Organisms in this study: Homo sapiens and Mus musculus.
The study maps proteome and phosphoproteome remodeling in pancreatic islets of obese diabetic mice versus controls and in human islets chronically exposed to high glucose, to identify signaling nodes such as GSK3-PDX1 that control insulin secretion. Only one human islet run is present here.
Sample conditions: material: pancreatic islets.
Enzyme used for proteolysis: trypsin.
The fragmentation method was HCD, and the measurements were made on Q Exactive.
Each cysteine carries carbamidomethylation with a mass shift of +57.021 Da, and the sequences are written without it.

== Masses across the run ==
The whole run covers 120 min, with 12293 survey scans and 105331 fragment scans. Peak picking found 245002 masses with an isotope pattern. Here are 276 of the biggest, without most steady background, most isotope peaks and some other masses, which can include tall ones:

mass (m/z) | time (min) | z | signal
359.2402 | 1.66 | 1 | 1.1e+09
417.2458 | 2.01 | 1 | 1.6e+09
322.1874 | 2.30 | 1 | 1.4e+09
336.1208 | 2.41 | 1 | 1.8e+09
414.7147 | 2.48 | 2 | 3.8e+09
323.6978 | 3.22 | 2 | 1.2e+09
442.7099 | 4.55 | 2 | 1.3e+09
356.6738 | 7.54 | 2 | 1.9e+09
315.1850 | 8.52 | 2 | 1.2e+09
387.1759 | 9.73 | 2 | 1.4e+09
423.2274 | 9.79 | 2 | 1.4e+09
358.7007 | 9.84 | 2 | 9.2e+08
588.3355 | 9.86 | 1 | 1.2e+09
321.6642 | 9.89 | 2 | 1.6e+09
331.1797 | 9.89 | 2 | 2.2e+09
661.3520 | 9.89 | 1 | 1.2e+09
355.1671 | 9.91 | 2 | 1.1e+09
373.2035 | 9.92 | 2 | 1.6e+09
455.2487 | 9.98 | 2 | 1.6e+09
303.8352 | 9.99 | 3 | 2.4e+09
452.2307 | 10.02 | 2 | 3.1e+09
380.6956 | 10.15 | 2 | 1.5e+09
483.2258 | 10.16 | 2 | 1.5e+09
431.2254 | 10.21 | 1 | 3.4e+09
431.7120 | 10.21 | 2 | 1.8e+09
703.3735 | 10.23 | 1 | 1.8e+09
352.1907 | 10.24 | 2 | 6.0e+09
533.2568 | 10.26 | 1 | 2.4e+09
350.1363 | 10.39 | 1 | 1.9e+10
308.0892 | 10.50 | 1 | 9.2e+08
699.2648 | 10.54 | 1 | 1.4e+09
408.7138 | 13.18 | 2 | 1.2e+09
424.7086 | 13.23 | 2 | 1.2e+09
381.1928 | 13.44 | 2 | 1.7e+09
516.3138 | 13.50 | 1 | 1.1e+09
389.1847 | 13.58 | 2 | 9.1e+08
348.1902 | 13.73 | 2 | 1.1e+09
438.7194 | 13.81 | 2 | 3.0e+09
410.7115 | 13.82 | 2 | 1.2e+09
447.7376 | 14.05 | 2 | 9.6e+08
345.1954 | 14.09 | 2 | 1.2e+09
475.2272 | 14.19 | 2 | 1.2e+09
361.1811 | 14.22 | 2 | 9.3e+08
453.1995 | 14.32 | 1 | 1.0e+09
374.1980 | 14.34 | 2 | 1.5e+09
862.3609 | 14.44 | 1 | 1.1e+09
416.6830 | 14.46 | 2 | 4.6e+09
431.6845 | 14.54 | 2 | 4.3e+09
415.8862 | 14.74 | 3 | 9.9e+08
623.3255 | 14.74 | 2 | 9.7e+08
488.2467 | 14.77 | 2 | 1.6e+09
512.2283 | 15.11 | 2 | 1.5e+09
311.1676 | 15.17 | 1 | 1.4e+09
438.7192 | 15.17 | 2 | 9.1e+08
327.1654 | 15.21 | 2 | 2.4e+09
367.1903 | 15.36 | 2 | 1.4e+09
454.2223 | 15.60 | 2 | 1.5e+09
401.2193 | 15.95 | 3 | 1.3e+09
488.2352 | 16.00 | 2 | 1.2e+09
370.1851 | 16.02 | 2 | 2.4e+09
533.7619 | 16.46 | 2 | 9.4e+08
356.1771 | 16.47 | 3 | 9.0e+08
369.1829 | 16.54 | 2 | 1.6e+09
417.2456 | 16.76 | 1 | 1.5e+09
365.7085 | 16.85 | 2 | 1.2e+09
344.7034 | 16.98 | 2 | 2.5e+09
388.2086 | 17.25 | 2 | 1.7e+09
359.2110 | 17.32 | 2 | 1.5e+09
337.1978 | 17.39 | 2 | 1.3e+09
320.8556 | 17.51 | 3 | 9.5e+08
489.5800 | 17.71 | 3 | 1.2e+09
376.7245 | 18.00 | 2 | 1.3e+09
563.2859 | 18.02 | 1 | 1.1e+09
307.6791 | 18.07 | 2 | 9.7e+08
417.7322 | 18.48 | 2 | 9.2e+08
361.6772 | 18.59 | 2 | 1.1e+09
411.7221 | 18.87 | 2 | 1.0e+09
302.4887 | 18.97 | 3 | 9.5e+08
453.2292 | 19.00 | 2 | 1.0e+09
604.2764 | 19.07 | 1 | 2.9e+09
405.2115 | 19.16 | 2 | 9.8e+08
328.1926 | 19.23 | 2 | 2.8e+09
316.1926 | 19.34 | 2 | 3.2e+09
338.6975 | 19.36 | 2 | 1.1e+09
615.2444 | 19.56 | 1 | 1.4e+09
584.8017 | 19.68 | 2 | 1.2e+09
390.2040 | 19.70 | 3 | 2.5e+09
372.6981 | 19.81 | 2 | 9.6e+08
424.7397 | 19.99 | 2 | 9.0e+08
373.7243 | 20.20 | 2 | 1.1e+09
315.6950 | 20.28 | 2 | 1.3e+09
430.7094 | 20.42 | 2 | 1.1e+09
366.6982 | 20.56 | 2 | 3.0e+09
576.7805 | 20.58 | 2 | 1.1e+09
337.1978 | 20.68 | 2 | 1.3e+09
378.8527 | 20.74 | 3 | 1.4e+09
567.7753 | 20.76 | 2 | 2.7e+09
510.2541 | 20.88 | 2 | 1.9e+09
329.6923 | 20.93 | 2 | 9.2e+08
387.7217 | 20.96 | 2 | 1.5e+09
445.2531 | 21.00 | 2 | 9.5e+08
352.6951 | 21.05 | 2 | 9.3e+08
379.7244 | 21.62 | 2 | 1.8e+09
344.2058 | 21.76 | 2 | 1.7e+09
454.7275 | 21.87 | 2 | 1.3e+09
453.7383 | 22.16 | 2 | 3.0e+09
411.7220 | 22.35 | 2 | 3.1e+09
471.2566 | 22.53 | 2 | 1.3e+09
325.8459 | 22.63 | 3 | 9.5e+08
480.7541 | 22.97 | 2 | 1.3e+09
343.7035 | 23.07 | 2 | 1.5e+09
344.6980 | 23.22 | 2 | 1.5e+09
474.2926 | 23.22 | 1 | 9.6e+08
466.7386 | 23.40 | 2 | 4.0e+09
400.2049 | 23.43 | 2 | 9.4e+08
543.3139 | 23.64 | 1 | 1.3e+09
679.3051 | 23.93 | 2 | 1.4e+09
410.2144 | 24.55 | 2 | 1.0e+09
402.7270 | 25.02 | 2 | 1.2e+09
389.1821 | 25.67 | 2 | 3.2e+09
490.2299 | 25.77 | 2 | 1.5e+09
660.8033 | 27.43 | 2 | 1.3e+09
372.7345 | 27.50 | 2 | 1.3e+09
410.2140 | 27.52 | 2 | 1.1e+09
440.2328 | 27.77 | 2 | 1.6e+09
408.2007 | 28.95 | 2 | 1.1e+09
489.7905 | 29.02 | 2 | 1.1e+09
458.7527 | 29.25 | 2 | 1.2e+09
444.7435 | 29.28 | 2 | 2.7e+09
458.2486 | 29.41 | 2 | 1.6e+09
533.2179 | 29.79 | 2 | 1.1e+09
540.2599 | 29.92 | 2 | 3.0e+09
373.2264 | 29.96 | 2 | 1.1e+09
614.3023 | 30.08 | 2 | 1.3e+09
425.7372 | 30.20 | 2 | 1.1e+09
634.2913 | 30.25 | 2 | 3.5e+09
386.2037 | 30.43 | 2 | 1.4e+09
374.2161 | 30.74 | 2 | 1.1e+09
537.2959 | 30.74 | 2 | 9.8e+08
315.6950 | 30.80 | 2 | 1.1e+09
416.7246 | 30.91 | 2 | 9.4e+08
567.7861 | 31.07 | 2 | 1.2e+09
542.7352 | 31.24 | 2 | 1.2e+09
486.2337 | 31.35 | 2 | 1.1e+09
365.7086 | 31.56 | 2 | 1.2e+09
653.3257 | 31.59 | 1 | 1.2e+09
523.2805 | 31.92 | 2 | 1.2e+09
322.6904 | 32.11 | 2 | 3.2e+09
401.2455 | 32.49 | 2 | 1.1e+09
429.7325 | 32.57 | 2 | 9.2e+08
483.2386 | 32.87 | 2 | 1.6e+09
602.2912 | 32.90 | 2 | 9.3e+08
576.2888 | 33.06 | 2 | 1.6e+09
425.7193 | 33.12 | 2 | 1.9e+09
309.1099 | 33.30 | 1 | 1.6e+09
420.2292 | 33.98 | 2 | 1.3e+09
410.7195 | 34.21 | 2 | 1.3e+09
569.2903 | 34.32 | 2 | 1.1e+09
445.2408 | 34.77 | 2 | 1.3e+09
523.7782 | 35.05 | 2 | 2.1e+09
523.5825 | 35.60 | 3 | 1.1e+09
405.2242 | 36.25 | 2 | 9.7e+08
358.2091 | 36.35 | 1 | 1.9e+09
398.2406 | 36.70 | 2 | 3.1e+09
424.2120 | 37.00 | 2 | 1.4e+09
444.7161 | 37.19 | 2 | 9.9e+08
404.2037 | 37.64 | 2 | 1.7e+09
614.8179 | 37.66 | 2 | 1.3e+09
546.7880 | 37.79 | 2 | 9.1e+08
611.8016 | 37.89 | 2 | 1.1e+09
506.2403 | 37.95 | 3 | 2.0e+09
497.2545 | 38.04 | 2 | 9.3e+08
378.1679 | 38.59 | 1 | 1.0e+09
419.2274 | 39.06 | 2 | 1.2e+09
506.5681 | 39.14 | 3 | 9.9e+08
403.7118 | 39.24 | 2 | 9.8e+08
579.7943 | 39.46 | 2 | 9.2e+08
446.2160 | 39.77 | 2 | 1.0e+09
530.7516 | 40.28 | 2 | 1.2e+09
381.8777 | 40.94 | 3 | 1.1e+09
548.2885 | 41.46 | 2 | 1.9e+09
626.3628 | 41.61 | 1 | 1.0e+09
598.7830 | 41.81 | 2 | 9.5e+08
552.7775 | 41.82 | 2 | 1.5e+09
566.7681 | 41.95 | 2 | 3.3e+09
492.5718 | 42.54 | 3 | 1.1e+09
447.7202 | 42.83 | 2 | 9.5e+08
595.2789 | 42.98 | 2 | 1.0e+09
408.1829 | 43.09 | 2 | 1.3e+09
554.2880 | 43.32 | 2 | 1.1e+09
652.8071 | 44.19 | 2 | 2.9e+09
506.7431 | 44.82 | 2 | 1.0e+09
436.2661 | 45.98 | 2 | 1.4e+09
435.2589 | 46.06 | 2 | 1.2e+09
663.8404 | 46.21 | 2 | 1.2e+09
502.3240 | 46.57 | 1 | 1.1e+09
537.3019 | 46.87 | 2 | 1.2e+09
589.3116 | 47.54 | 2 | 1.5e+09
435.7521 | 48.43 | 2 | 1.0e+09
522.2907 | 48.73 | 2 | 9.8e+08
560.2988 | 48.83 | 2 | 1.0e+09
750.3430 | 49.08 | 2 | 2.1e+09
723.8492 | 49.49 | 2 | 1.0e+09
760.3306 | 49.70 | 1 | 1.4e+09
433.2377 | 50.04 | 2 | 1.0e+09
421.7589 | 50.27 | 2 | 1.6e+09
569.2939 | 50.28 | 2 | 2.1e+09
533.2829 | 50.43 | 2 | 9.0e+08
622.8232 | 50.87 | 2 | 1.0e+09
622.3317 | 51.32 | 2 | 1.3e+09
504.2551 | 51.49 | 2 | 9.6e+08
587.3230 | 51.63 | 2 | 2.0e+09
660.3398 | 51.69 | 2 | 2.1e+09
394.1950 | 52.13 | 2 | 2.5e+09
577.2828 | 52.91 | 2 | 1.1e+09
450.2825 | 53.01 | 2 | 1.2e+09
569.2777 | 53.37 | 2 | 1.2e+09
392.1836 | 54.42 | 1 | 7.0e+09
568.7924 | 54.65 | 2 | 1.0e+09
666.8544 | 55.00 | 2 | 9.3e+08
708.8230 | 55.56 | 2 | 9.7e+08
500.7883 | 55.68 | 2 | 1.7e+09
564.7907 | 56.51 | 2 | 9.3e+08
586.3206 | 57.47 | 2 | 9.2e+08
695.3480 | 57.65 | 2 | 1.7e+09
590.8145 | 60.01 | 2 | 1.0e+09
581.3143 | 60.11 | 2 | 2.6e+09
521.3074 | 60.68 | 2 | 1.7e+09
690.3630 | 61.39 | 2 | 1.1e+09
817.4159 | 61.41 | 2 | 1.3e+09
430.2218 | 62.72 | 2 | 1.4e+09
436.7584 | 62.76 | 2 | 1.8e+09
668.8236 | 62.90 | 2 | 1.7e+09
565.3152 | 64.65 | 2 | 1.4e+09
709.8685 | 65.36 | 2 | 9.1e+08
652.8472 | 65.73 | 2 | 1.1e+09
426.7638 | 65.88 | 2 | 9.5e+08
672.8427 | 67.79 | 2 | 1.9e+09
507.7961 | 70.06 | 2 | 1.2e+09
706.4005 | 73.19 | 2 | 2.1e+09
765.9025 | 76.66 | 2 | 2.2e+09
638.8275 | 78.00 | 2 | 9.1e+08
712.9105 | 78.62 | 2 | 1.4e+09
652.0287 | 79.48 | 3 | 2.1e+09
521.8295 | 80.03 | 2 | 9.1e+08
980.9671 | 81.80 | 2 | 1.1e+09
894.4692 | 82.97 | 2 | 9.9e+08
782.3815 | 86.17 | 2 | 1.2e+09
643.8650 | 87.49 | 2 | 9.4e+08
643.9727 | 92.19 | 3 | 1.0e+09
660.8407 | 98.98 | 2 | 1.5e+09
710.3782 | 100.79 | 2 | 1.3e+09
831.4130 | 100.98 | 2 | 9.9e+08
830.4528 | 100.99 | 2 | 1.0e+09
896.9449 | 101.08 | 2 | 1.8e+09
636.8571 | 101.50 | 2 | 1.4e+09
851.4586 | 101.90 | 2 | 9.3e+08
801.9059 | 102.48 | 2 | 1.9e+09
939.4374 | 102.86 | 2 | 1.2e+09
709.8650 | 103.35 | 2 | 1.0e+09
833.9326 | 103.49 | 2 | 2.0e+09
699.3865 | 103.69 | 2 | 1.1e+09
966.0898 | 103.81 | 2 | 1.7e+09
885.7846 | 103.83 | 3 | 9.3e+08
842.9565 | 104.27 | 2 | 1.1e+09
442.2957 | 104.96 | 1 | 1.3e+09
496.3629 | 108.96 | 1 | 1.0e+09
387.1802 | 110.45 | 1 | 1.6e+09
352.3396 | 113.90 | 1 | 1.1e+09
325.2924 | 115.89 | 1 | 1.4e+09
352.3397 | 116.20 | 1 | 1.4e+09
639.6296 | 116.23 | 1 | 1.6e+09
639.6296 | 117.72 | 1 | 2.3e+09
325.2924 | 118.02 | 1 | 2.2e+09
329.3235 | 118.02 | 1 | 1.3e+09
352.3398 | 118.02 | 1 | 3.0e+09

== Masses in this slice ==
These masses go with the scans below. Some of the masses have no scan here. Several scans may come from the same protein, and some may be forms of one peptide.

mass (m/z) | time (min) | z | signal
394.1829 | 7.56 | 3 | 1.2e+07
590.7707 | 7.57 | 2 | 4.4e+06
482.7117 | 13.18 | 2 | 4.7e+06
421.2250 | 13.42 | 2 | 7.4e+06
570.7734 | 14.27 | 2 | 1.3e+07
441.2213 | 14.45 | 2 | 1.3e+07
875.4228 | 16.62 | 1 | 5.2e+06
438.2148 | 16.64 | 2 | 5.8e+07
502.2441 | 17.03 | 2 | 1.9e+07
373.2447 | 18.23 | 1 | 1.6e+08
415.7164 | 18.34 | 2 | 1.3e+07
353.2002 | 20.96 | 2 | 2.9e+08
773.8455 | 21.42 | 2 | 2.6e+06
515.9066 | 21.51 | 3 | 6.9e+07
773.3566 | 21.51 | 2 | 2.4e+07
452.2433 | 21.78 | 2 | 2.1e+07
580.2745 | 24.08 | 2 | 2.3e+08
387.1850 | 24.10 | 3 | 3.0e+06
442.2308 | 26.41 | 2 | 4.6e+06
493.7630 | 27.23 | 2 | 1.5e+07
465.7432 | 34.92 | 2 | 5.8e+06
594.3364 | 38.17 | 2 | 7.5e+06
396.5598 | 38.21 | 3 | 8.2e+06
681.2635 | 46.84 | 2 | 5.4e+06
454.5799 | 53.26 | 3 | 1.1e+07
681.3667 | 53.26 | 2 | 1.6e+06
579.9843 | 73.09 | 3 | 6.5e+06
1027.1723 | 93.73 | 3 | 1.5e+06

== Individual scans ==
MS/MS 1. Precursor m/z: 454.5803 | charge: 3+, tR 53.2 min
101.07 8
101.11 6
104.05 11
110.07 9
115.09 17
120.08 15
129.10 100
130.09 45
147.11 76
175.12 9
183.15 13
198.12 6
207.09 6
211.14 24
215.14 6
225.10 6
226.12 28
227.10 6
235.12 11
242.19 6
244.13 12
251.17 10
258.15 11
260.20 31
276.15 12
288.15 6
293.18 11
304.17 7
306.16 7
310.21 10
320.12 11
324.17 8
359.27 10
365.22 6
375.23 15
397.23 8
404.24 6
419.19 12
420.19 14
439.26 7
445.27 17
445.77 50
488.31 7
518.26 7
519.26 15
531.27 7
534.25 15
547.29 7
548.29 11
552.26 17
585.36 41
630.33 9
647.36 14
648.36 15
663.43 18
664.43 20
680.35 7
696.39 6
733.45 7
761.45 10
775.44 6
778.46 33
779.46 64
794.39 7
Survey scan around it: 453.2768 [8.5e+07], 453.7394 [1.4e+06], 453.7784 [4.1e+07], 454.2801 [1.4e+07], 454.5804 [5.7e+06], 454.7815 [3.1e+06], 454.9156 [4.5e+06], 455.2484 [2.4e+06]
Ion assignments:
147.11	y1 +K
276.15	y2 +E
375.23	y3 +V
488.31	y4 +L
585.36	y5 +P
293.18	y5(2+)
227.10	b4(2+)
552.26	b5 +V
129.10	y1-H2O
130.09	y1-NH3
258.15	y2-H2O
696.39	y6-NH3
397.23	y7-NH3(2+)
534.25	b5-H2O
306.16	int. HSV-H2O
310.21	int. PLV
324.17	int. HSV
439.26	int. PLVE
101.07	imm. Q
101.11	imm. K
104.05	imm. M
110.07	imm. H
Possible sequences:
1) MPHSVPQPLVEK [firm]
From: Cordon-bleu protein-like 1 (COBLL1, Q53SF7)

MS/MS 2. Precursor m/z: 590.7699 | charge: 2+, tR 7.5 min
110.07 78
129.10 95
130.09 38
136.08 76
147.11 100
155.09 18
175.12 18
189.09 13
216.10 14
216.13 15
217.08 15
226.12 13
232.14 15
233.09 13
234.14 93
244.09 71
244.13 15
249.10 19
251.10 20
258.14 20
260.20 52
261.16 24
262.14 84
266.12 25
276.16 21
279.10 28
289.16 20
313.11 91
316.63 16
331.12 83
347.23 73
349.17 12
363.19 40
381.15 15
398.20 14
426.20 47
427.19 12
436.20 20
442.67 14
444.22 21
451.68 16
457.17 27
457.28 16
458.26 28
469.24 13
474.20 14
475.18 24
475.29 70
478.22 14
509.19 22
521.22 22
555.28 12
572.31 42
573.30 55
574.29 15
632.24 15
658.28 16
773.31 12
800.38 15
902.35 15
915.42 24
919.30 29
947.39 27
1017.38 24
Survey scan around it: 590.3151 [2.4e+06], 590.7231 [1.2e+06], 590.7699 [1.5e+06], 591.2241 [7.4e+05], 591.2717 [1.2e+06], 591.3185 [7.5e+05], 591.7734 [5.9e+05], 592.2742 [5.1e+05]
Ion assignments:
147.11	y1 +K
234.14	y2 +S
349.17	y3 +D
436.20	y4 +S
800.38	y7 +HNL
915.42	y8 +D
266.12	b2 +HQ
381.15	b3 +D
632.24	b5 +HN
316.63	b5(2+)
947.39	b8 +LSD
474.20	b8(2+)
129.10	y1-H2O
130.09	y1-NH3
216.13	y2-H2O
249.10	b2-NH3
110.07	imm. H
Possible sequences:
1) HQDHNLSDSK [firm]
From: Cordon-bleu protein-like 1 (COBLL1, Q53SF7)

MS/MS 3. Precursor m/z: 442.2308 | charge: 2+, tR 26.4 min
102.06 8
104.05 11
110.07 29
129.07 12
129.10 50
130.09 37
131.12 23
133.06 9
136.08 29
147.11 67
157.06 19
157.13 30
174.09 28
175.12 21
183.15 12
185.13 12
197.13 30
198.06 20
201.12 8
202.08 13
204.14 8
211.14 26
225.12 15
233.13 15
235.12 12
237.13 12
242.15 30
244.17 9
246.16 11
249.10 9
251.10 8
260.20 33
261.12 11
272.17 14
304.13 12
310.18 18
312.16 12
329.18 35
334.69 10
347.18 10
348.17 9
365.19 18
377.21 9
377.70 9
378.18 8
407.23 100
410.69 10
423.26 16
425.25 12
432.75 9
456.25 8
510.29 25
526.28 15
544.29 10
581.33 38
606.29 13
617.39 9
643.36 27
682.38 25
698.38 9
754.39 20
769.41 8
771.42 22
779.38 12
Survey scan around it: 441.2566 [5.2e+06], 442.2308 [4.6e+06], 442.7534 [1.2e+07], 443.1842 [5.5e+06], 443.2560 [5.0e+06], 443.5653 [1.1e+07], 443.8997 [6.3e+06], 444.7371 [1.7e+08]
Ion assignments:
147.11	y1 +K
260.20	y2 +L
423.26	y3 +Y
510.29	y4 +S
581.33	y5 +A
682.38	y6 +T
769.41	y7 +S
202.08	b2 +NS
129.10	y1-H2O
130.09	y1-NH3
174.09	a2
136.08	imm. Y
Possible sequences:
1) NSTASYLK [firm]
From: Cordon-bleu protein-like 1 (COBLL1, Q53SF7)

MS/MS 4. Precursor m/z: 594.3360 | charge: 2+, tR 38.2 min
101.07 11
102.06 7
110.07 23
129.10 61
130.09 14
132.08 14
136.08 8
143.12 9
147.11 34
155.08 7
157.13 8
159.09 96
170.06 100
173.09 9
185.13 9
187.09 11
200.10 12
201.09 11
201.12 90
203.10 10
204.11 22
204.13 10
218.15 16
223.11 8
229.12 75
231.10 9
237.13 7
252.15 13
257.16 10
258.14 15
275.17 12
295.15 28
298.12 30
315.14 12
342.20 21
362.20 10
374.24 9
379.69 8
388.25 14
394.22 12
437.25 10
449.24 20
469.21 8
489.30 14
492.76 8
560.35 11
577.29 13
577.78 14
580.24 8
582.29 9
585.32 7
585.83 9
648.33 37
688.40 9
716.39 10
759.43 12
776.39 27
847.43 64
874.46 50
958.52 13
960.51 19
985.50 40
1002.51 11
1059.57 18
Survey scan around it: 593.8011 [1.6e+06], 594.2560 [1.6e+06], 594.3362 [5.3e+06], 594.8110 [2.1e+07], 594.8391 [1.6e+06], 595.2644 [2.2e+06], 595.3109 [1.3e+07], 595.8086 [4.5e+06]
Ion assignments:
147.11	y1 +K
218.15	y2 +A
374.24	y4 +GV
252.15	y5(2+) +E
716.39	y7 +NV
958.52	y9 +EI
1059.57	y10 +T
129.10	y1-H2O
130.09	y1-NH3
201.12	y2-NH3
585.83	parent-NH3(2+)
102.06	imm. E
Possible sequences:
1) KTEINVEGVAK [firm]
From: Cordon-bleu protein-like 1 (COBLL1, Q53SF7)

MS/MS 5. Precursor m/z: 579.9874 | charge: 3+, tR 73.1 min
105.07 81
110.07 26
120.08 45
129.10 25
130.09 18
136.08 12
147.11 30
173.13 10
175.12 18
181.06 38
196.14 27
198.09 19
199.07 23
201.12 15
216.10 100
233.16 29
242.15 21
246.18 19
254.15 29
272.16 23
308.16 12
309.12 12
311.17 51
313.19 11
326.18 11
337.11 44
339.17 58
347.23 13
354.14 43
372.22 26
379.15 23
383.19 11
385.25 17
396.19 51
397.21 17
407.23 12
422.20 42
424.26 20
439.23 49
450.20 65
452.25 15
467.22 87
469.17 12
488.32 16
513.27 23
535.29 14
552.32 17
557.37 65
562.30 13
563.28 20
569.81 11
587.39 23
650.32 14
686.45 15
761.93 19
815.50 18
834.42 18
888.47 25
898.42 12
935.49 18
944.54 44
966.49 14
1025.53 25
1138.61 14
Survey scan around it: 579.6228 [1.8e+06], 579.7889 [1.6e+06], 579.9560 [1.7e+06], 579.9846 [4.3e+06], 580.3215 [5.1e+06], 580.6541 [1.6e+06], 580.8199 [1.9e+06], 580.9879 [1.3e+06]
Ion assignments:
147.11	y1 +K
246.18	y2 +V
347.23	y3 +T
557.37	y5 +PL
888.47	y8 +SED
1025.53	y9 +H
513.27	y9(2+)
1138.61	y10 +I
569.81	y10(2+)
761.93	y14(2+)
216.10	b2 +SQ
129.10	y1-H2O
130.09	y1-NH3
198.09	b2-H2O
199.07	b2-NH3
254.15	int. GTL-H2O
272.16	int. GTL
354.14	int. HSE
385.25	int. GTLI
467.22	int. IHSE
469.17	int. HSED
110.07	imm. H
Possible sequences:
1) SQGTLIIHSEDPLTVK [firm]
From: Cordon-bleu protein-like 1 (COBLL1, Q53SF7)

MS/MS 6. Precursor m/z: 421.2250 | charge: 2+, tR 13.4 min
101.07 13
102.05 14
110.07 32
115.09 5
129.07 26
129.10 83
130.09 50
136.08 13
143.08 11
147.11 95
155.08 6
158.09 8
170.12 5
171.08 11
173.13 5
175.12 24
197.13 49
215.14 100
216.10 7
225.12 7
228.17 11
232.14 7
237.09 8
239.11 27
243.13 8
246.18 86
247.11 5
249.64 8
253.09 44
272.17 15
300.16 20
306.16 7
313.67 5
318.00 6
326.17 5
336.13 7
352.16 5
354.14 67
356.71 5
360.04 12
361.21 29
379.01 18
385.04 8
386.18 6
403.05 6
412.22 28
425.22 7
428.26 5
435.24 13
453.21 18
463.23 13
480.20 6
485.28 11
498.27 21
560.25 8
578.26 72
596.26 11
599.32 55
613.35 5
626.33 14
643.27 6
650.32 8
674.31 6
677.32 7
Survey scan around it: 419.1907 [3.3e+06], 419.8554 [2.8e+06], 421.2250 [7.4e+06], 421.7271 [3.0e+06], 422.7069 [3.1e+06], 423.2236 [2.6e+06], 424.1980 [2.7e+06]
Ion assignments:
147.11	y1 +K
246.18	y2 +V
361.21	y3 +D
498.27	y4 +H
249.64	y4(2+)
599.32	y5 +T
300.16	y5(2+)
356.71	y6(2+) +I
243.13	b2 +EI
596.26	b5 +THD
129.10	y1-H2O
130.09	y1-NH3
228.17	y2-H2O
225.12	b2-H2O
326.17	b3-H2O
463.23	b4-H2O
578.26	b5-H2O
677.32	b6-H2O
102.05	a1
215.14	a2
412.22	parent-H2O(2+)
239.11	int. TH
253.09	int. HD
336.13	int. THD-H2O
352.16	int. HDV
354.14	int. THD
453.21	int. THDV
110.07	imm. H
Possible sequences:
1) EITHDVK [firm]
From: Amyloid beta precursor like protein 2 (APLP2, Q06481)

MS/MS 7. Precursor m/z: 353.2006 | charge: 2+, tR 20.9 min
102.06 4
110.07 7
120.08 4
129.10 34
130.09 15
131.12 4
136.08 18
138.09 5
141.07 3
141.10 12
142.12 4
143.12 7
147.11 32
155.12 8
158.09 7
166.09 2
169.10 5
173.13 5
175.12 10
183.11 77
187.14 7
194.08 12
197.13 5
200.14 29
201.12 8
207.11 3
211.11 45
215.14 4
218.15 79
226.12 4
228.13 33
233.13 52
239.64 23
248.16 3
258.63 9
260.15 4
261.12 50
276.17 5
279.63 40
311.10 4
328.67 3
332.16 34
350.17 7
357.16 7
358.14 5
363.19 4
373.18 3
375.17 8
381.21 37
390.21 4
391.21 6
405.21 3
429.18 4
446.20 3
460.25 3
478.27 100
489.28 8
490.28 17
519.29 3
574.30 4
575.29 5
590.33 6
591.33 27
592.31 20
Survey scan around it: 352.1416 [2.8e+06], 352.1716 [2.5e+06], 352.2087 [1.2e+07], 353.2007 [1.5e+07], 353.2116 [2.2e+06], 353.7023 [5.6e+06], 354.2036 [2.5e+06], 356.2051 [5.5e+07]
Ion assignments:
147.11	y1 +K
381.21	y3 +SF
478.27	y4 +P
239.64	y4(2+)
228.13	b3 +AVG
129.10	y1-H2O
130.09	y1-NH3
460.25	y4-H2O
143.12	a2
200.14	a3
332.16	int. PSF
120.08	imm. F
Possible sequences:
1) AVGPSFK [speculative]
From: Ectonucleotide pyrophosphatase/phosphodiesterase family member 7 (Enpp7, Q3TIW9, Mus musculus), if the peptide is right

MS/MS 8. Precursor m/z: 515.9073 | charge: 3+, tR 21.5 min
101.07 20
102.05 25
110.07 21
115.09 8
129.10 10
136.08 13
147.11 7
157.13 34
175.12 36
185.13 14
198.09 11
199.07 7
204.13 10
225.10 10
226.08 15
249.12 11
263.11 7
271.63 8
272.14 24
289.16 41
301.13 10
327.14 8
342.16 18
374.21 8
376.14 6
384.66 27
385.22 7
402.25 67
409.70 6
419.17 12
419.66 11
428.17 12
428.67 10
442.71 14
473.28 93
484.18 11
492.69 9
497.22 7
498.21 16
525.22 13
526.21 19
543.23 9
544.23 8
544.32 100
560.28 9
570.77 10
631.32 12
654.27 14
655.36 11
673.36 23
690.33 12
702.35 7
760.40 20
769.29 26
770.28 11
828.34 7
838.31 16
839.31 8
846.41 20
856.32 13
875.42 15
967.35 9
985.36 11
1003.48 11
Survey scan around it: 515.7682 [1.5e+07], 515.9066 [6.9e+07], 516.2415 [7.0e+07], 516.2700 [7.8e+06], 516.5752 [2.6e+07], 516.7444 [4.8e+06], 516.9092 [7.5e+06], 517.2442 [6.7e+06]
Ion assignments:
175.12	y1 +R
289.16	y2 +N
402.25	y3 +I
473.28	y4 +A
544.32	y5 +A
673.36	y6 +E
760.40	y7 +S
875.42	y8 +D
1003.48	y9 +Q
570.77	y10(2+) +H
543.23	b4
272.14	y2-NH3
385.22	y3-NH3
655.36	y6-H2O
225.10	b2-H2O
226.08	b2-NH3
525.22	b4-H2O
526.21	b4-NH3
263.11	b4-H2O(2+)
654.27	b5-NH3
327.14	b5-H2O(2+)
769.29	b6-NH3
384.66	b6-H2O(2+)
856.32	b7-NH3
428.17	b7-H2O(2+)
428.67	b7-NH3(2+)
492.69	b8-H2O(2+)
101.07	a1
157.13	int. AI-CO
185.13	int. AI
301.13	int. YH
102.05	imm. E
110.07	imm. H
136.08	imm. Y
Possible sequences:
1) QNYHQDSEAAINR [firm]
From: Ferritin heavy chain (FTH1, P02794)

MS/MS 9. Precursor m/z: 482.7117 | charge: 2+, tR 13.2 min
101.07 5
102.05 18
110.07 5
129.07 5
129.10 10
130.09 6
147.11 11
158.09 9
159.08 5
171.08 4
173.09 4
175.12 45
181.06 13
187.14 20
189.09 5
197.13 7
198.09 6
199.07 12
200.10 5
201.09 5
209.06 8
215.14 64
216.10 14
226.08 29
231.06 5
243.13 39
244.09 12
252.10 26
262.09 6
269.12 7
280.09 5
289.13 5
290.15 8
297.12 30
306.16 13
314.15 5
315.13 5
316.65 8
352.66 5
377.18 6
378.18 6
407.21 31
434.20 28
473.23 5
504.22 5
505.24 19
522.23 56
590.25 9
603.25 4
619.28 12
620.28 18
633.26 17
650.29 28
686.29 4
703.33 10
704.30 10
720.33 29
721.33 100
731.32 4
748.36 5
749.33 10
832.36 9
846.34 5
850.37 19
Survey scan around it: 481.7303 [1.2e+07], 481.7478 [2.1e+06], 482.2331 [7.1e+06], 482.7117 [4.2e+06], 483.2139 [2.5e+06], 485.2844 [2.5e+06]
Ion assignments:
175.12	y1 +R
306.16	y2 +M
407.21	y3 +T
522.23	y4 +D
650.29	y5 +Q
721.33	y6 +A
244.09	b2 +EN
315.13	b3 +A
158.09	y1-NH3
289.13	y2-NH3
504.22	y4-H2O
633.26	y5-NH3
316.65	y5-H2O(2+)
703.33	y6-H2O
704.30	y6-NH3
352.66	y6-NH3(2+)
226.08	b2-H2O
297.12	b3-H2O
102.05	a1
216.10	a2
200.10	int. AQ
314.15	int. NAQ
101.07	imm. Q
Possible sequences:
1) ENAQDTMR [firm]
From: Torsin-1A-interacting protein 2 (TOR1AIP2, Q8NFQ8)

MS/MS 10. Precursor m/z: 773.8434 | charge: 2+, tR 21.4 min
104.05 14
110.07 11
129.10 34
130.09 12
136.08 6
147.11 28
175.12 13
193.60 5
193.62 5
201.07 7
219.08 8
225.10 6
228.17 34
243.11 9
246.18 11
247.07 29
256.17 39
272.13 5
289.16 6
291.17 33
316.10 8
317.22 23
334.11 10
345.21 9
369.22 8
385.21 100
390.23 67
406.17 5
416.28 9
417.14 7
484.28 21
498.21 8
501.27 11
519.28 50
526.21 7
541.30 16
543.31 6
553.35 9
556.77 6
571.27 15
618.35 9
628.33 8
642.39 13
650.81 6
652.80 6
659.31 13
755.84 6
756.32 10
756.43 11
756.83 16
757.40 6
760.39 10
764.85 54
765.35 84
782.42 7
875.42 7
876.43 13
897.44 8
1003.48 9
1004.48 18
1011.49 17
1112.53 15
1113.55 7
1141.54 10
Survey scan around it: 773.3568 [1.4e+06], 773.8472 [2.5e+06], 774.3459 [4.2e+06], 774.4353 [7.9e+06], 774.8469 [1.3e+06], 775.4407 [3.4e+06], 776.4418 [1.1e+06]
Against scan 8, the neutral mass is about 0.97 Da heavier. Shared peaks include that scan's y1, y2, y7 and y8. Moved by the same mass, divided by the ion's charge: that scan's y10(2+) to 571.27.
Ion assignments:
175.12	y1 +R
289.16	y2 +N
760.39	y7
875.42	y8 +D
1004.48	y9 +Q[Deamidated]
1141.54	y10 +H
571.27	y10(2+)
652.80	y11(2+) +Y
243.11	b2 +QN
406.17	b3 +Y
225.10	b2-H2O
526.21	b4-NH3
764.85	parent-H2O(2+)
765.35	parent-NH3(2+)
256.17	int. AAI
272.13	int. EAA
385.21	int. EAAI
110.07	imm. H
136.08	imm. Y
Possible sequences:
1) QNYHQ[Deamidated]DSEAAINR [fair]
From: Ferritin heavy chain (FTH1, P02794), if the peptide is right

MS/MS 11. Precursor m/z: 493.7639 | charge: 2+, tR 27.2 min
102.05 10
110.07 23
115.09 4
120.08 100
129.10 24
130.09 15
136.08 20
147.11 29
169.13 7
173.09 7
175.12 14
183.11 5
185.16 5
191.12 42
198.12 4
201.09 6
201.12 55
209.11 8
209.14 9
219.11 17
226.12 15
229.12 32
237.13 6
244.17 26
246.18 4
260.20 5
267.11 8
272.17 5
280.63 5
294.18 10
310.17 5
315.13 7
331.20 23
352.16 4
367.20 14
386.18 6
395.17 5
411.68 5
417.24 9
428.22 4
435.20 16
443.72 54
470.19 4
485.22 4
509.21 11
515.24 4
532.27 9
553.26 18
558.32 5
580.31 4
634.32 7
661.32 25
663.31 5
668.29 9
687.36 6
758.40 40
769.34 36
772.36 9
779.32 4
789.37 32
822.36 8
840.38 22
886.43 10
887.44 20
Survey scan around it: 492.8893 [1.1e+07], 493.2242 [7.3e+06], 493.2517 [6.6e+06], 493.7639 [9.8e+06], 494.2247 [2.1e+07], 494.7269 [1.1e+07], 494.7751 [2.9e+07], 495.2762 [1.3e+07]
Ion assignments:
147.11	y1 +K
244.17	y2 +P
331.20	y3 +S
558.32	y5 +NI
687.36	y6 +E
758.40	y7 +A
887.44	y8 +E
229.12	b2 +VE
129.10	y1-H2O
130.09	y1-NH3
201.12	a2
315.13	int. AEN
428.22	int. AENI
102.05	imm. E
Possible sequences:
1) VEAENISPK [firm]
From: Cordon-bleu protein-like 1 (COBLL1, Q53SF7)

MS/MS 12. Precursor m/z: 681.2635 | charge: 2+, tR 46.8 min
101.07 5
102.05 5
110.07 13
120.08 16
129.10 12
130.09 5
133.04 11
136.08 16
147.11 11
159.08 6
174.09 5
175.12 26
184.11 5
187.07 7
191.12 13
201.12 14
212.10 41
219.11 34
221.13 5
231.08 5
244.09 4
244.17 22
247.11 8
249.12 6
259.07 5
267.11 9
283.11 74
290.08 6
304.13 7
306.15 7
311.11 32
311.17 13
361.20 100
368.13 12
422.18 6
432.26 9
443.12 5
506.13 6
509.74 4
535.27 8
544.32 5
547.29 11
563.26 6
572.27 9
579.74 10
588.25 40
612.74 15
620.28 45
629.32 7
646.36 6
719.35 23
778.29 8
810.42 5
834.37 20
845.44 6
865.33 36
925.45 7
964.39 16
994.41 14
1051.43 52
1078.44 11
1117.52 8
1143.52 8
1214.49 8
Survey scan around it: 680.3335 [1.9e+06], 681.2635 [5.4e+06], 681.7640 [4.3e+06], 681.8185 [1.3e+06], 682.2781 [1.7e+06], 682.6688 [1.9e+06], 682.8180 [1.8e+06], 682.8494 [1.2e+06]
Ion assignments:
175.12	y1 +R
361.20	y2 +W
563.26	y4 +SD
620.28	y5 +G
719.35	y6 +V
834.37	y7 +D
994.41	y8 +C
1051.43	y9 +G
1214.49	y10 +Y
311.11	b2 +M[Oxidation]Y
368.13	b3 +G
247.11	b2-CH4SO
304.13	b3-CH4SO
283.11	a2
133.04	imm. C(cam)
136.08	imm. Y
Possible sequences:
1) M[Oxidation]YGCDVGSDWR [firm]
From: MHC class I antigen (H2-K1, Q31172, Mus musculus)

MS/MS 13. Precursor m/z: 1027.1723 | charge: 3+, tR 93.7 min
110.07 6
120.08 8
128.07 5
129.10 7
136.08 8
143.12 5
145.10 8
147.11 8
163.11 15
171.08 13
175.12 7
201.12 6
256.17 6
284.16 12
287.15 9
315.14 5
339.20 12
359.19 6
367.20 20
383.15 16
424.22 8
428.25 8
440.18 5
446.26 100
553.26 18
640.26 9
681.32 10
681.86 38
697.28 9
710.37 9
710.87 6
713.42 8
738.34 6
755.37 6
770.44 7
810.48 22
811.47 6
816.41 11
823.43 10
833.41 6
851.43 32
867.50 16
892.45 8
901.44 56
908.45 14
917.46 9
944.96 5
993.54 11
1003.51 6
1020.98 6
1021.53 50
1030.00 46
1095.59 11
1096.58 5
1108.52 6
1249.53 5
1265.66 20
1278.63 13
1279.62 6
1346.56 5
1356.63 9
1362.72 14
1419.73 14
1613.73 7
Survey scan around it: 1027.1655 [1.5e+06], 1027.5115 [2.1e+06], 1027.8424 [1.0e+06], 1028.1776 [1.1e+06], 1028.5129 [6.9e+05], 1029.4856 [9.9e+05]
Ion assignments: -
Possible sequences: not identified

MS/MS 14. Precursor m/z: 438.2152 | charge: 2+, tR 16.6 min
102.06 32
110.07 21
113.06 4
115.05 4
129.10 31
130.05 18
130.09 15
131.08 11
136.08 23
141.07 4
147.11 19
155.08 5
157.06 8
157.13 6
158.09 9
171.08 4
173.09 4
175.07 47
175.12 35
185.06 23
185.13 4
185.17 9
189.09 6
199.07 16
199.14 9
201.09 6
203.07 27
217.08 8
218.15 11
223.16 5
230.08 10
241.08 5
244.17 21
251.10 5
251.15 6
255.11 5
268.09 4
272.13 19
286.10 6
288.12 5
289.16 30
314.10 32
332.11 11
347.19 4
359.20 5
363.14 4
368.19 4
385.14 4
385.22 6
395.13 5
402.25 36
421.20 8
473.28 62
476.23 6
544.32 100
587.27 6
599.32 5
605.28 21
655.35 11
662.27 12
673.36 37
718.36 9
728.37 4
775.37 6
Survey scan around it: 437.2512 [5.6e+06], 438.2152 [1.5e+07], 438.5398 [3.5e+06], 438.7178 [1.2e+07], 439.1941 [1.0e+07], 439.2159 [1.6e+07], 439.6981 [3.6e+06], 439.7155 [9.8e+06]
Compared with scan 8, the neutral mass is about 670.28 Da lighter. Shared peaks include that scan's y1, y2, y3, y4, y5 and y6.
Ion assignments:
175.12	y1 +R
289.16	y2 +N
402.25	y3 +I
473.28	y4 +A
544.32	y5 +A
673.36	y6 +E
203.07	b2 +DS
332.11	b3 +E
587.27	b6 +AAI
158.09	y1-NH3
272.13	y2-NH3
385.22	y3-NH3
655.35	y6-H2O
185.06	b2-H2O
314.10	b3-H2O
385.14	b4-H2O
175.07	a2
157.13	int. AI-CO
173.09	int. EA-CO
185.13	int. AI
189.09	int. SE-CO
199.07	int. SE-H2O
201.09	int. EA
217.08	int. SE
288.12	int. SEA
102.06	imm. E
Possible sequences:
1) DSEAAINR [firm]
From: Ferritin heavy chain (FTH1, P02794) (or a close relative)

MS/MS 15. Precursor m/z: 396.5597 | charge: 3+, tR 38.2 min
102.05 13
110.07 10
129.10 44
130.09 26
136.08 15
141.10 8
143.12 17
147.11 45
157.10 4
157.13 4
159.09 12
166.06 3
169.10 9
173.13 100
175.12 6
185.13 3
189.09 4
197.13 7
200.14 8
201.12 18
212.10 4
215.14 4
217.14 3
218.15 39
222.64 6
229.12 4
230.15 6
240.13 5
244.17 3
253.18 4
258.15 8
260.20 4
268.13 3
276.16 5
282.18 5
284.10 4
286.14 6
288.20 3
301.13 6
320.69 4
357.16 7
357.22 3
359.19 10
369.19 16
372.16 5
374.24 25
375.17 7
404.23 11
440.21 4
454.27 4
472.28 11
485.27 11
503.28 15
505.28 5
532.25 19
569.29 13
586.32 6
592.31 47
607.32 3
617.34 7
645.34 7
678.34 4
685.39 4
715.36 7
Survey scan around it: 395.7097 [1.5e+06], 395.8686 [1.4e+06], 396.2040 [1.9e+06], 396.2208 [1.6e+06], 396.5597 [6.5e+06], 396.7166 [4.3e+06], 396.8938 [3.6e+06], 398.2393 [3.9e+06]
Same neutral mass as scan 4, in a different charge state and at about the same time. Shared peaks include scan 4's y1, y2 and y4.
Ion assignments:
147.11	y1 +K
218.15	y2 +A
374.24	y4 +GV
503.28	y5 +E
230.15	b2 +KT
359.19	b3 +E
472.28	b4 +I
586.32	b5 +N
685.39	b6 +V
129.10	y1-H2O
130.09	y1-NH3
200.14	y2-H2O
201.12	y2-NH3
357.22	y4-NH3
485.27	y5-H2O
454.27	b4-H2O
569.29	b5-NH3
268.13	int. VEG-H2O
286.14	int. VEG
102.05	imm. E
Possible sequences:
1) KTEINVEGVAK [firm]
From: Cordon-bleu protein-like 1 (COBLL1, Q53SF7)

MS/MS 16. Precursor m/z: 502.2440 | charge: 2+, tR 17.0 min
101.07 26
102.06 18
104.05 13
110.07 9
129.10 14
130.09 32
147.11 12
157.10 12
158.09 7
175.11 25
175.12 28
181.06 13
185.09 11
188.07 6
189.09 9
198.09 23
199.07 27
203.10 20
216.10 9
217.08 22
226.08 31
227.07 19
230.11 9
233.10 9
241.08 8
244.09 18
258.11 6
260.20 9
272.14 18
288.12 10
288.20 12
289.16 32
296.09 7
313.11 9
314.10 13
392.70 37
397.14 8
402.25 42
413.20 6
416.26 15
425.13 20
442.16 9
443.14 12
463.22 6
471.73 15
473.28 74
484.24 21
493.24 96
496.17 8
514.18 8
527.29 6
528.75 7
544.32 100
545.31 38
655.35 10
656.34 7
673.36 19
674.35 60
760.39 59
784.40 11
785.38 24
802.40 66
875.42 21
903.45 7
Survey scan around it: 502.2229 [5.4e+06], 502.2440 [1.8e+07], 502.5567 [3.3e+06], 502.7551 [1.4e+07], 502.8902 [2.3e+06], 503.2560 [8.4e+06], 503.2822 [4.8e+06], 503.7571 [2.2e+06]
Relative to scan 14, the neutral mass is about 128.06 Da heavier. The peaks in common include that scan's y1, y2, y3, y4, y5 and y6.
Ion assignments:
175.12	y1 +R
289.16	y2 +N
402.25	y3 +I
473.28	y4 +A
544.32	y5 +A
673.36	y6 +E
760.39	y7 +S
875.42	y8 +D
244.09	b2 +QD
158.09	y1-NH3
272.14	y2-NH3
527.29	y5-NH3
655.35	y6-H2O
656.34	y6-NH3
226.08	b2-H2O
227.07	b2-NH3
313.11	b3-H2O
314.10	b3-NH3
442.16	b4-H2O
443.14	b4-NH3
514.18	b5-NH3
101.07	a1
216.10	a2
493.24	parent-H2O(2+)
189.09	int. SE-CO
199.07	int. SE-H2O
217.08	int. SE
288.12	int. SEA
102.06	imm. E
Possible sequences:
1) QDSEAAINR [firm]
From: Ferritin heavy chain (FTH1, P02794)

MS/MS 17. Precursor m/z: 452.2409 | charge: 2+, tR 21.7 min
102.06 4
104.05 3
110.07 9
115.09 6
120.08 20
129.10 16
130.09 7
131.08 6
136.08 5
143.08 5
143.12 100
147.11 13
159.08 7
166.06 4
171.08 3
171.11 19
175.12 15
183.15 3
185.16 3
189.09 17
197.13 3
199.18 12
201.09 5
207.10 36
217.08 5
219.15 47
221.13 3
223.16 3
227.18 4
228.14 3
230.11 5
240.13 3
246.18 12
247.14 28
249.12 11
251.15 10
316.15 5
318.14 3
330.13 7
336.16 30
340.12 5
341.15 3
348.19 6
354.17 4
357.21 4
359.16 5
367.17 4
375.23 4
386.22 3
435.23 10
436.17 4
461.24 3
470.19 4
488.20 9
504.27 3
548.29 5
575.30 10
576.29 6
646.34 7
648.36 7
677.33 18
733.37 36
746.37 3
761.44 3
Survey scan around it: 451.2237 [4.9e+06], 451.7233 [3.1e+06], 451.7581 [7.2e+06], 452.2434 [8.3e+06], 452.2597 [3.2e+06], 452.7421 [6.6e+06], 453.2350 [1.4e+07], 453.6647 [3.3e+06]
Ion assignments:
147.11	y1 +K
246.18	y2 +V
375.23	y3 +E
504.27	y4 +E
575.30	y5 +A
646.34	y6 +A
733.37	y7 +S
171.11	b2 +AV
129.10	y1-H2O
130.09	y1-NH3
357.21	y3-H2O
240.13	b3-H2O
143.12	a2
230.11	int. SAA
330.13	int. AEE
359.16	int. SAAE
102.06	imm. E
Possible sequences:
1) AVSAAEEVK [firm]
From: Transport and Golgi organization protein 1 homolog (MIA3, Q5JRA6)

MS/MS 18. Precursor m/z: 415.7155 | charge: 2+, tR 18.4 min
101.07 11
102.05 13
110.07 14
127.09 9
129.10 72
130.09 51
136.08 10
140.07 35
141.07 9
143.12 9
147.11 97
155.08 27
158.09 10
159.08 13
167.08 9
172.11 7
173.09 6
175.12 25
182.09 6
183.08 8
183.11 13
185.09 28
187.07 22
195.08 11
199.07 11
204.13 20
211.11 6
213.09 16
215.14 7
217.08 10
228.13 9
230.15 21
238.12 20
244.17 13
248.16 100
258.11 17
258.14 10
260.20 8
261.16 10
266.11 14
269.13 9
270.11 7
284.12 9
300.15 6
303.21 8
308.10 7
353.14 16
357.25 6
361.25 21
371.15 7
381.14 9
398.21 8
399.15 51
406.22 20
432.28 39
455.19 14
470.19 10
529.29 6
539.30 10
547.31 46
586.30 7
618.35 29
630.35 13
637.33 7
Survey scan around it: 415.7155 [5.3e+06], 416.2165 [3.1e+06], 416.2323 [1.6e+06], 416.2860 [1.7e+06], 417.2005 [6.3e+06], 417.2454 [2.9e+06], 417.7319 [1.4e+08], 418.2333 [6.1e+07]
Ion assignments:
147.11	y1 +K
248.16	y2 +T
361.25	y3 +I
432.28	y4 +A
547.31	y5 +D
618.35	y6 +A
213.09	b2 +ET[Dehydrated]
284.12	b3 +A
399.15	b4 +D
470.19	b5 +A
129.10	y1-H2O
130.09	y1-NH3
230.15	y2-H2O
529.29	y5-H2O
195.08	b2-H2O
266.11	b3-H2O
381.14	b4-H2O
102.05	a1
185.09	a2
127.09	int. T[Dehydrated]A-CO
155.08	int. T[Dehydrated]A
159.08	int. AD-CO
187.07	int. AD
215.14	int. IT
258.11	int. ADA
270.11	int. T[Dehydrated]AD
300.15	int. DAI
Possible sequences:
1) ET[Dehydrated]ADAITK [tentative]
2) E[Dehydrated]TADAITK [tentative]
From: Receptor expression-enhancing protein 5 (REEP5, Q00765)

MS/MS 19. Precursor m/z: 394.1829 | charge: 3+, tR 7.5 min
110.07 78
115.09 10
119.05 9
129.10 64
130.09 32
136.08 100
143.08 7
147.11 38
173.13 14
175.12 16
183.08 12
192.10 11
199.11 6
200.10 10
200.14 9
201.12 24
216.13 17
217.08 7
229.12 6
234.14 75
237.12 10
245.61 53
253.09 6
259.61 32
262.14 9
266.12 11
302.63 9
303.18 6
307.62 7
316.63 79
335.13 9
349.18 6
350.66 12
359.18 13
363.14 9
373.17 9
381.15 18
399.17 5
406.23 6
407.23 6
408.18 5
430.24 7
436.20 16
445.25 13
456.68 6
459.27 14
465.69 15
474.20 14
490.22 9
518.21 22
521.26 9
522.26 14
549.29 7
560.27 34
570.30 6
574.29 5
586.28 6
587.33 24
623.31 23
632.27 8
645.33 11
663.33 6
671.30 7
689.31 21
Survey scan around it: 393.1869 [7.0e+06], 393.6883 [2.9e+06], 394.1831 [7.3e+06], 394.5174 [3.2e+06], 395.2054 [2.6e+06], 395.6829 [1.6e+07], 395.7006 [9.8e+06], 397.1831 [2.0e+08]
Same neutral mass as scan 2, at another charge and at about the same time. The peaks in common include scan 2's b2, b3, b5(2+), b8(2+), y1, y2 and y4.
Ion assignments:
147.11	y1 +K
234.14	y2 +S
436.20	y4 +SD
549.29	y5 +L
663.33	y6 +N
266.12	b2 +HQ
381.15	b3 +D
518.21	b4 +H
259.61	b4(2+)
316.63	b5(2+) +N
373.17	b6(2+) +L
474.20	b8(2+) +SD
129.10	y1-H2O
130.09	y1-NH3
216.13	y2-H2O
363.14	b3-H2O
307.62	b5-H2O(2+)
408.18	b7-NH3(2+)
465.69	b8-NH3(2+)
490.22	a4
173.13	int. LS-CO
201.12	int. LS
253.09	int. DH
110.07	imm. H
Possible sequences:
1) HQDHNLSDSK [firm]
From: Cordon-bleu protein-like 1 (COBLL1, Q53SF7)

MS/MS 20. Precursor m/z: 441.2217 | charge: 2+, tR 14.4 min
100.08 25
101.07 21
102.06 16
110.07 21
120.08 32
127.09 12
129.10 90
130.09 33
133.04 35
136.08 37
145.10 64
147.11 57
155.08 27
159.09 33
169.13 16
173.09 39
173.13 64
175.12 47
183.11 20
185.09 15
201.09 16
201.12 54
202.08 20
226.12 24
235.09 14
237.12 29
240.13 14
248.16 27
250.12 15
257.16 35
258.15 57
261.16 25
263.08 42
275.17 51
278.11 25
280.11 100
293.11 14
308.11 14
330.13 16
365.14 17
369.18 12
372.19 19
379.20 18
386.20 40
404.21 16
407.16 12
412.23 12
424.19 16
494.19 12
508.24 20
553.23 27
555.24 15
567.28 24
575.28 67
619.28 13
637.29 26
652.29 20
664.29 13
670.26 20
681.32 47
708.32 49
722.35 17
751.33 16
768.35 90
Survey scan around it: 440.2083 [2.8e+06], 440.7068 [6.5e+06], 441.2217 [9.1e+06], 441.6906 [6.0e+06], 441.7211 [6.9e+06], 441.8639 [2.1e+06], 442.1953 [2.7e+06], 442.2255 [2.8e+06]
Ion assignments:
147.11	y1 +K
275.17	y2 +Q
404.21	y3 +E
567.28	y4 +Y
681.32	y5 +N
768.35	y6 +S
201.12	b2 +LS
129.10	y1-H2O
130.09	y1-NH3
257.16	y2-H2O
258.15	y2-NH3
386.20	y3-H2O
664.29	y5-NH3
751.33	y6-NH3
183.11	b2-H2O
173.13	a2
407.16	int. NYE
494.19	int. SNYE
101.07	imm. Q
102.06	imm. E
136.08	imm. Y
Possible sequences:
1) LSNYEQK [firm]
From: Transport and Golgi organization protein 1 homolog (MIA3, Q5JRA6)

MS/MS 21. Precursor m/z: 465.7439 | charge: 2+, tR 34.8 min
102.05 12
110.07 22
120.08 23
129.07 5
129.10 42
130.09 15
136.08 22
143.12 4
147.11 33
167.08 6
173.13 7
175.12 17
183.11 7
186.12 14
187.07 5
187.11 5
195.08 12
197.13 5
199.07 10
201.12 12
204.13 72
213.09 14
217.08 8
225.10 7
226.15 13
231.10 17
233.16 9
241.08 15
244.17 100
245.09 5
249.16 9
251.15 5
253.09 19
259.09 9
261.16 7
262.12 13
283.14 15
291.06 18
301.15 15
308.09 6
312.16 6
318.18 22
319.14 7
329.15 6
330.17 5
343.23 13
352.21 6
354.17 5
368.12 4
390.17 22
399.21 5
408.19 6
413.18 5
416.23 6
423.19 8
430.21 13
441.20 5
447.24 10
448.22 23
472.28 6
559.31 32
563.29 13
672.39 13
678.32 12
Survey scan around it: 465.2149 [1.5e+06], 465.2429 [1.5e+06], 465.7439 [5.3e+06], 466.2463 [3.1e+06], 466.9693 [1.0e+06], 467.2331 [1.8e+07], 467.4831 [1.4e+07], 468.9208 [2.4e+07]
Ion assignments:
147.11	y1 +K
244.17	y2 +P
343.23	y3 +V
472.28	y4 +E
559.31	y5 +S
672.39	y6 +L
259.09	b2 +EE
129.10	y1-H2O
130.09	y1-NH3
226.15	y2-H2O
241.08	b2-H2O
354.17	b3-H2O
441.20	b4-H2O
102.05	a1
231.10	a2
312.16	int. ELS-H2O
330.17	int. ELS
Possible sequences:
1) EELSEVPK [tentative]
2) EEISEVPK [tentative]
From: Cordon-bleu protein-like 1 (COBLL1, Q53SF7) (or a close relative)

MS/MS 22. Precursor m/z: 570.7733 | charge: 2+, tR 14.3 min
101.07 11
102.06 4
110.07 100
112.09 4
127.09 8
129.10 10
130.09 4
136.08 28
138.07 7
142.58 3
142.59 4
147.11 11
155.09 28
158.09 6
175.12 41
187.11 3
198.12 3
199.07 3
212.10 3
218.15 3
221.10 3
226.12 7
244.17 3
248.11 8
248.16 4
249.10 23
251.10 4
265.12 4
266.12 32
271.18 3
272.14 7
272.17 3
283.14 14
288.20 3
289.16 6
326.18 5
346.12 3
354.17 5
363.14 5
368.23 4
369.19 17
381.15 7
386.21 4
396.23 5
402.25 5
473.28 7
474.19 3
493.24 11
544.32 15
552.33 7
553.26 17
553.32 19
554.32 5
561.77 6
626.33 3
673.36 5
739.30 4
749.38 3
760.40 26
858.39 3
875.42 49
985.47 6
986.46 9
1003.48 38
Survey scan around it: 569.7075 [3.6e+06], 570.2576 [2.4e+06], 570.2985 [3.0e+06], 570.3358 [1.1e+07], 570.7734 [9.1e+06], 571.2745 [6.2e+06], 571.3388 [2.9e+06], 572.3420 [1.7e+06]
Compared with scan 16, the neutral mass is about 137.06 Da heavier. The peaks in common include scan 16's y1, y2, y3, y4, y5, y6, y7 and y8. Moved by the same mass: that scan's b2 to 381.15 (b3 here).
Ion assignments:
175.12	y1 +R
289.16	y2 +N
402.25	y3 +I
473.28	y4 +A
544.32	y5 +A
673.36	y6 +E
760.40	y7 +S
875.42	y8 +D
1003.48	y9 +Q
266.12	b2 +HQ
381.15	b3 +D
739.30	b7
158.09	y1-NH3
272.14	y2-NH3
858.39	y8-NH3
985.47	y9-H2O
986.46	y9-NH3
493.24	y9-H2O(2+)
248.11	b2-H2O
249.10	b2-NH3
363.14	b3-H2O
561.77	parent-H2O(2+)
101.07	imm. Q
102.06	imm. E
110.07	imm. H
112.09	imm. R-NH3
Possible sequences:
1) HQDSEAAINR [firm]
From: Ferritin heavy chain (FTH1, P02794)

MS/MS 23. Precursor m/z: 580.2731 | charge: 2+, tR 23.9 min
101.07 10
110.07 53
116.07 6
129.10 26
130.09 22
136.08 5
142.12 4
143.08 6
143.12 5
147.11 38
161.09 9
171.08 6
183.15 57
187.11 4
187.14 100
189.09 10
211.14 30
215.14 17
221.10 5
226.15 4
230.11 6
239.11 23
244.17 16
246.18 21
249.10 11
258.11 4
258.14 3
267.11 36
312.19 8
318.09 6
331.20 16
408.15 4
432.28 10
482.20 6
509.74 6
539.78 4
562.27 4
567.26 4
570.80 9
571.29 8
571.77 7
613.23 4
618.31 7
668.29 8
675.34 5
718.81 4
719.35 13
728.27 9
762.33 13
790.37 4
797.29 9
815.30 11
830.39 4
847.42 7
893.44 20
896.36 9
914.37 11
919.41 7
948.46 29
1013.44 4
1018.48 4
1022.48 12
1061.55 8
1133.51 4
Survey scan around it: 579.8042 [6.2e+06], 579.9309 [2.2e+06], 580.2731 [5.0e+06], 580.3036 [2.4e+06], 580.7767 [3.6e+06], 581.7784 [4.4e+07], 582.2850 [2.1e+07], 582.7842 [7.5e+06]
Ion assignments:
147.11	y1 +K
246.18	y2 +V
432.28	y4 +SV
893.44	y8
1022.48	y9 +E
267.11	b2 +HE
482.20	b4 +SQ
613.23	b5 +M
728.27	b6 +D
815.30	b7 +S
408.15	b7(2+)
914.37	b8 +V
1013.44	b9 +V
129.10	y1-H2O
130.09	y1-NH3
249.10	b2-H2O
797.29	b7-H2O
896.36	b8-H2O
239.11	a2
101.07	imm. Q
110.07	imm. H
Possible sequences:
1) HESQMDSVVK [firm]
From: Receptor expression-enhancing protein 5 (REEP5, Q00765)

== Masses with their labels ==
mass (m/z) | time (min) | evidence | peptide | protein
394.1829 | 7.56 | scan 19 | HQDHNLSDSK | COBLL1
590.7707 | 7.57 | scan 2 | HQDHNLSDSK | COBLL1
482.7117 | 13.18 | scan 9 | ENAQDTMR | TOR1AIP2
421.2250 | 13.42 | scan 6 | EITHDVK | APLP2
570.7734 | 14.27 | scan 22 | HQDSEAAINR | FTH1
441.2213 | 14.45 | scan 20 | LSNYEQK | MIA3
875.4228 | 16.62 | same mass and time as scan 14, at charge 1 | DSEAAINR | FTH1 (or a close relative)
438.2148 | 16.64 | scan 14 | DSEAAINR | FTH1 (or a close relative)
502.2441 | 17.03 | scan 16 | QDSEAAINR | FTH1
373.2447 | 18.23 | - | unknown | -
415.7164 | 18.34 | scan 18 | ET[Dehydrated]ADAITK (site uncertain) | REEP5
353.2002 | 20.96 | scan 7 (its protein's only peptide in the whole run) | AVGPSFK (only a guess) | Enpp7, if the peptide is right (rests on one peptide)
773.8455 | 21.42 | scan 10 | QNYHQ[Deamidated]DSEAAINR (uncertain) | FTH1, if the peptide is right
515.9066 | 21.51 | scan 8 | QNYHQDSEAAINR | FTH1
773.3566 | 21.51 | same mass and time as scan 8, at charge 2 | QNYHQDSEAAINR | FTH1
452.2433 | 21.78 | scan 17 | AVSAAEEVK | MIA3
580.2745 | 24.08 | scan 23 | HESQMDSVVK | REEP5
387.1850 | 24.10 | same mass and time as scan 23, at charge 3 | HESQMDSVVK | REEP5
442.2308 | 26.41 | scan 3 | NSTASYLK | COBLL1
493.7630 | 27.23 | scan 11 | VEAENISPK | COBLL1
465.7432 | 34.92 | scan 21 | EELSEVPK (I or L uncertain) | COBLL1 (or a close relative)
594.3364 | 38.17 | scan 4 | KTEINVEGVAK | COBLL1
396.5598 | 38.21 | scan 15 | KTEINVEGVAK | COBLL1
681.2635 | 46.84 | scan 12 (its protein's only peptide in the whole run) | M[Oxidation]YGCDVGSDWR | H2-K1 (rests on one peptide)
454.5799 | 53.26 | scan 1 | MPHSVPQPLVEK | COBLL1
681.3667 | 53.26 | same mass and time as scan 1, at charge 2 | MPHSVPQPLVEK | COBLL1
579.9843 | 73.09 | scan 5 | SQGTLIIHSEDPLTVK | COBLL1
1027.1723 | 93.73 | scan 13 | unknown | -

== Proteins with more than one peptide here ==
- Scans 1, 2, 3, 4, 5, 11, 15, 19 and 21: 7 peptides of Cordon-bleu protein-like 1 (COBLL1, Q53SF7). These scans cover residues 424-440, 541-551, 617-626, 659-674, 695-702 and 922-933 of its 1128 residues. 1 of the peptides could also come from a close relative.
- Scans 8, 14, 16 and 22: 4 peptides of Ferritin heavy chain (FTH1, P02794). These scans cover residues 11-23 of its 183 residues. 1 of the peptides could also come from a close relative. Scan 10 may belong here too.
- Scans 17 and 20: 2 peptides of Transport and Golgi organization protein 1 homolog (MIA3, Q5JRA6). These scans cover residues 1234-1240 and 1559-1567 of its 1907 residues.
- Scans 18 and 23: 2 peptides of Receptor expression-enhancing protein 5 (REEP5, Q00765). These scans cover residues 148-157 and 165-172 of its 189 residues.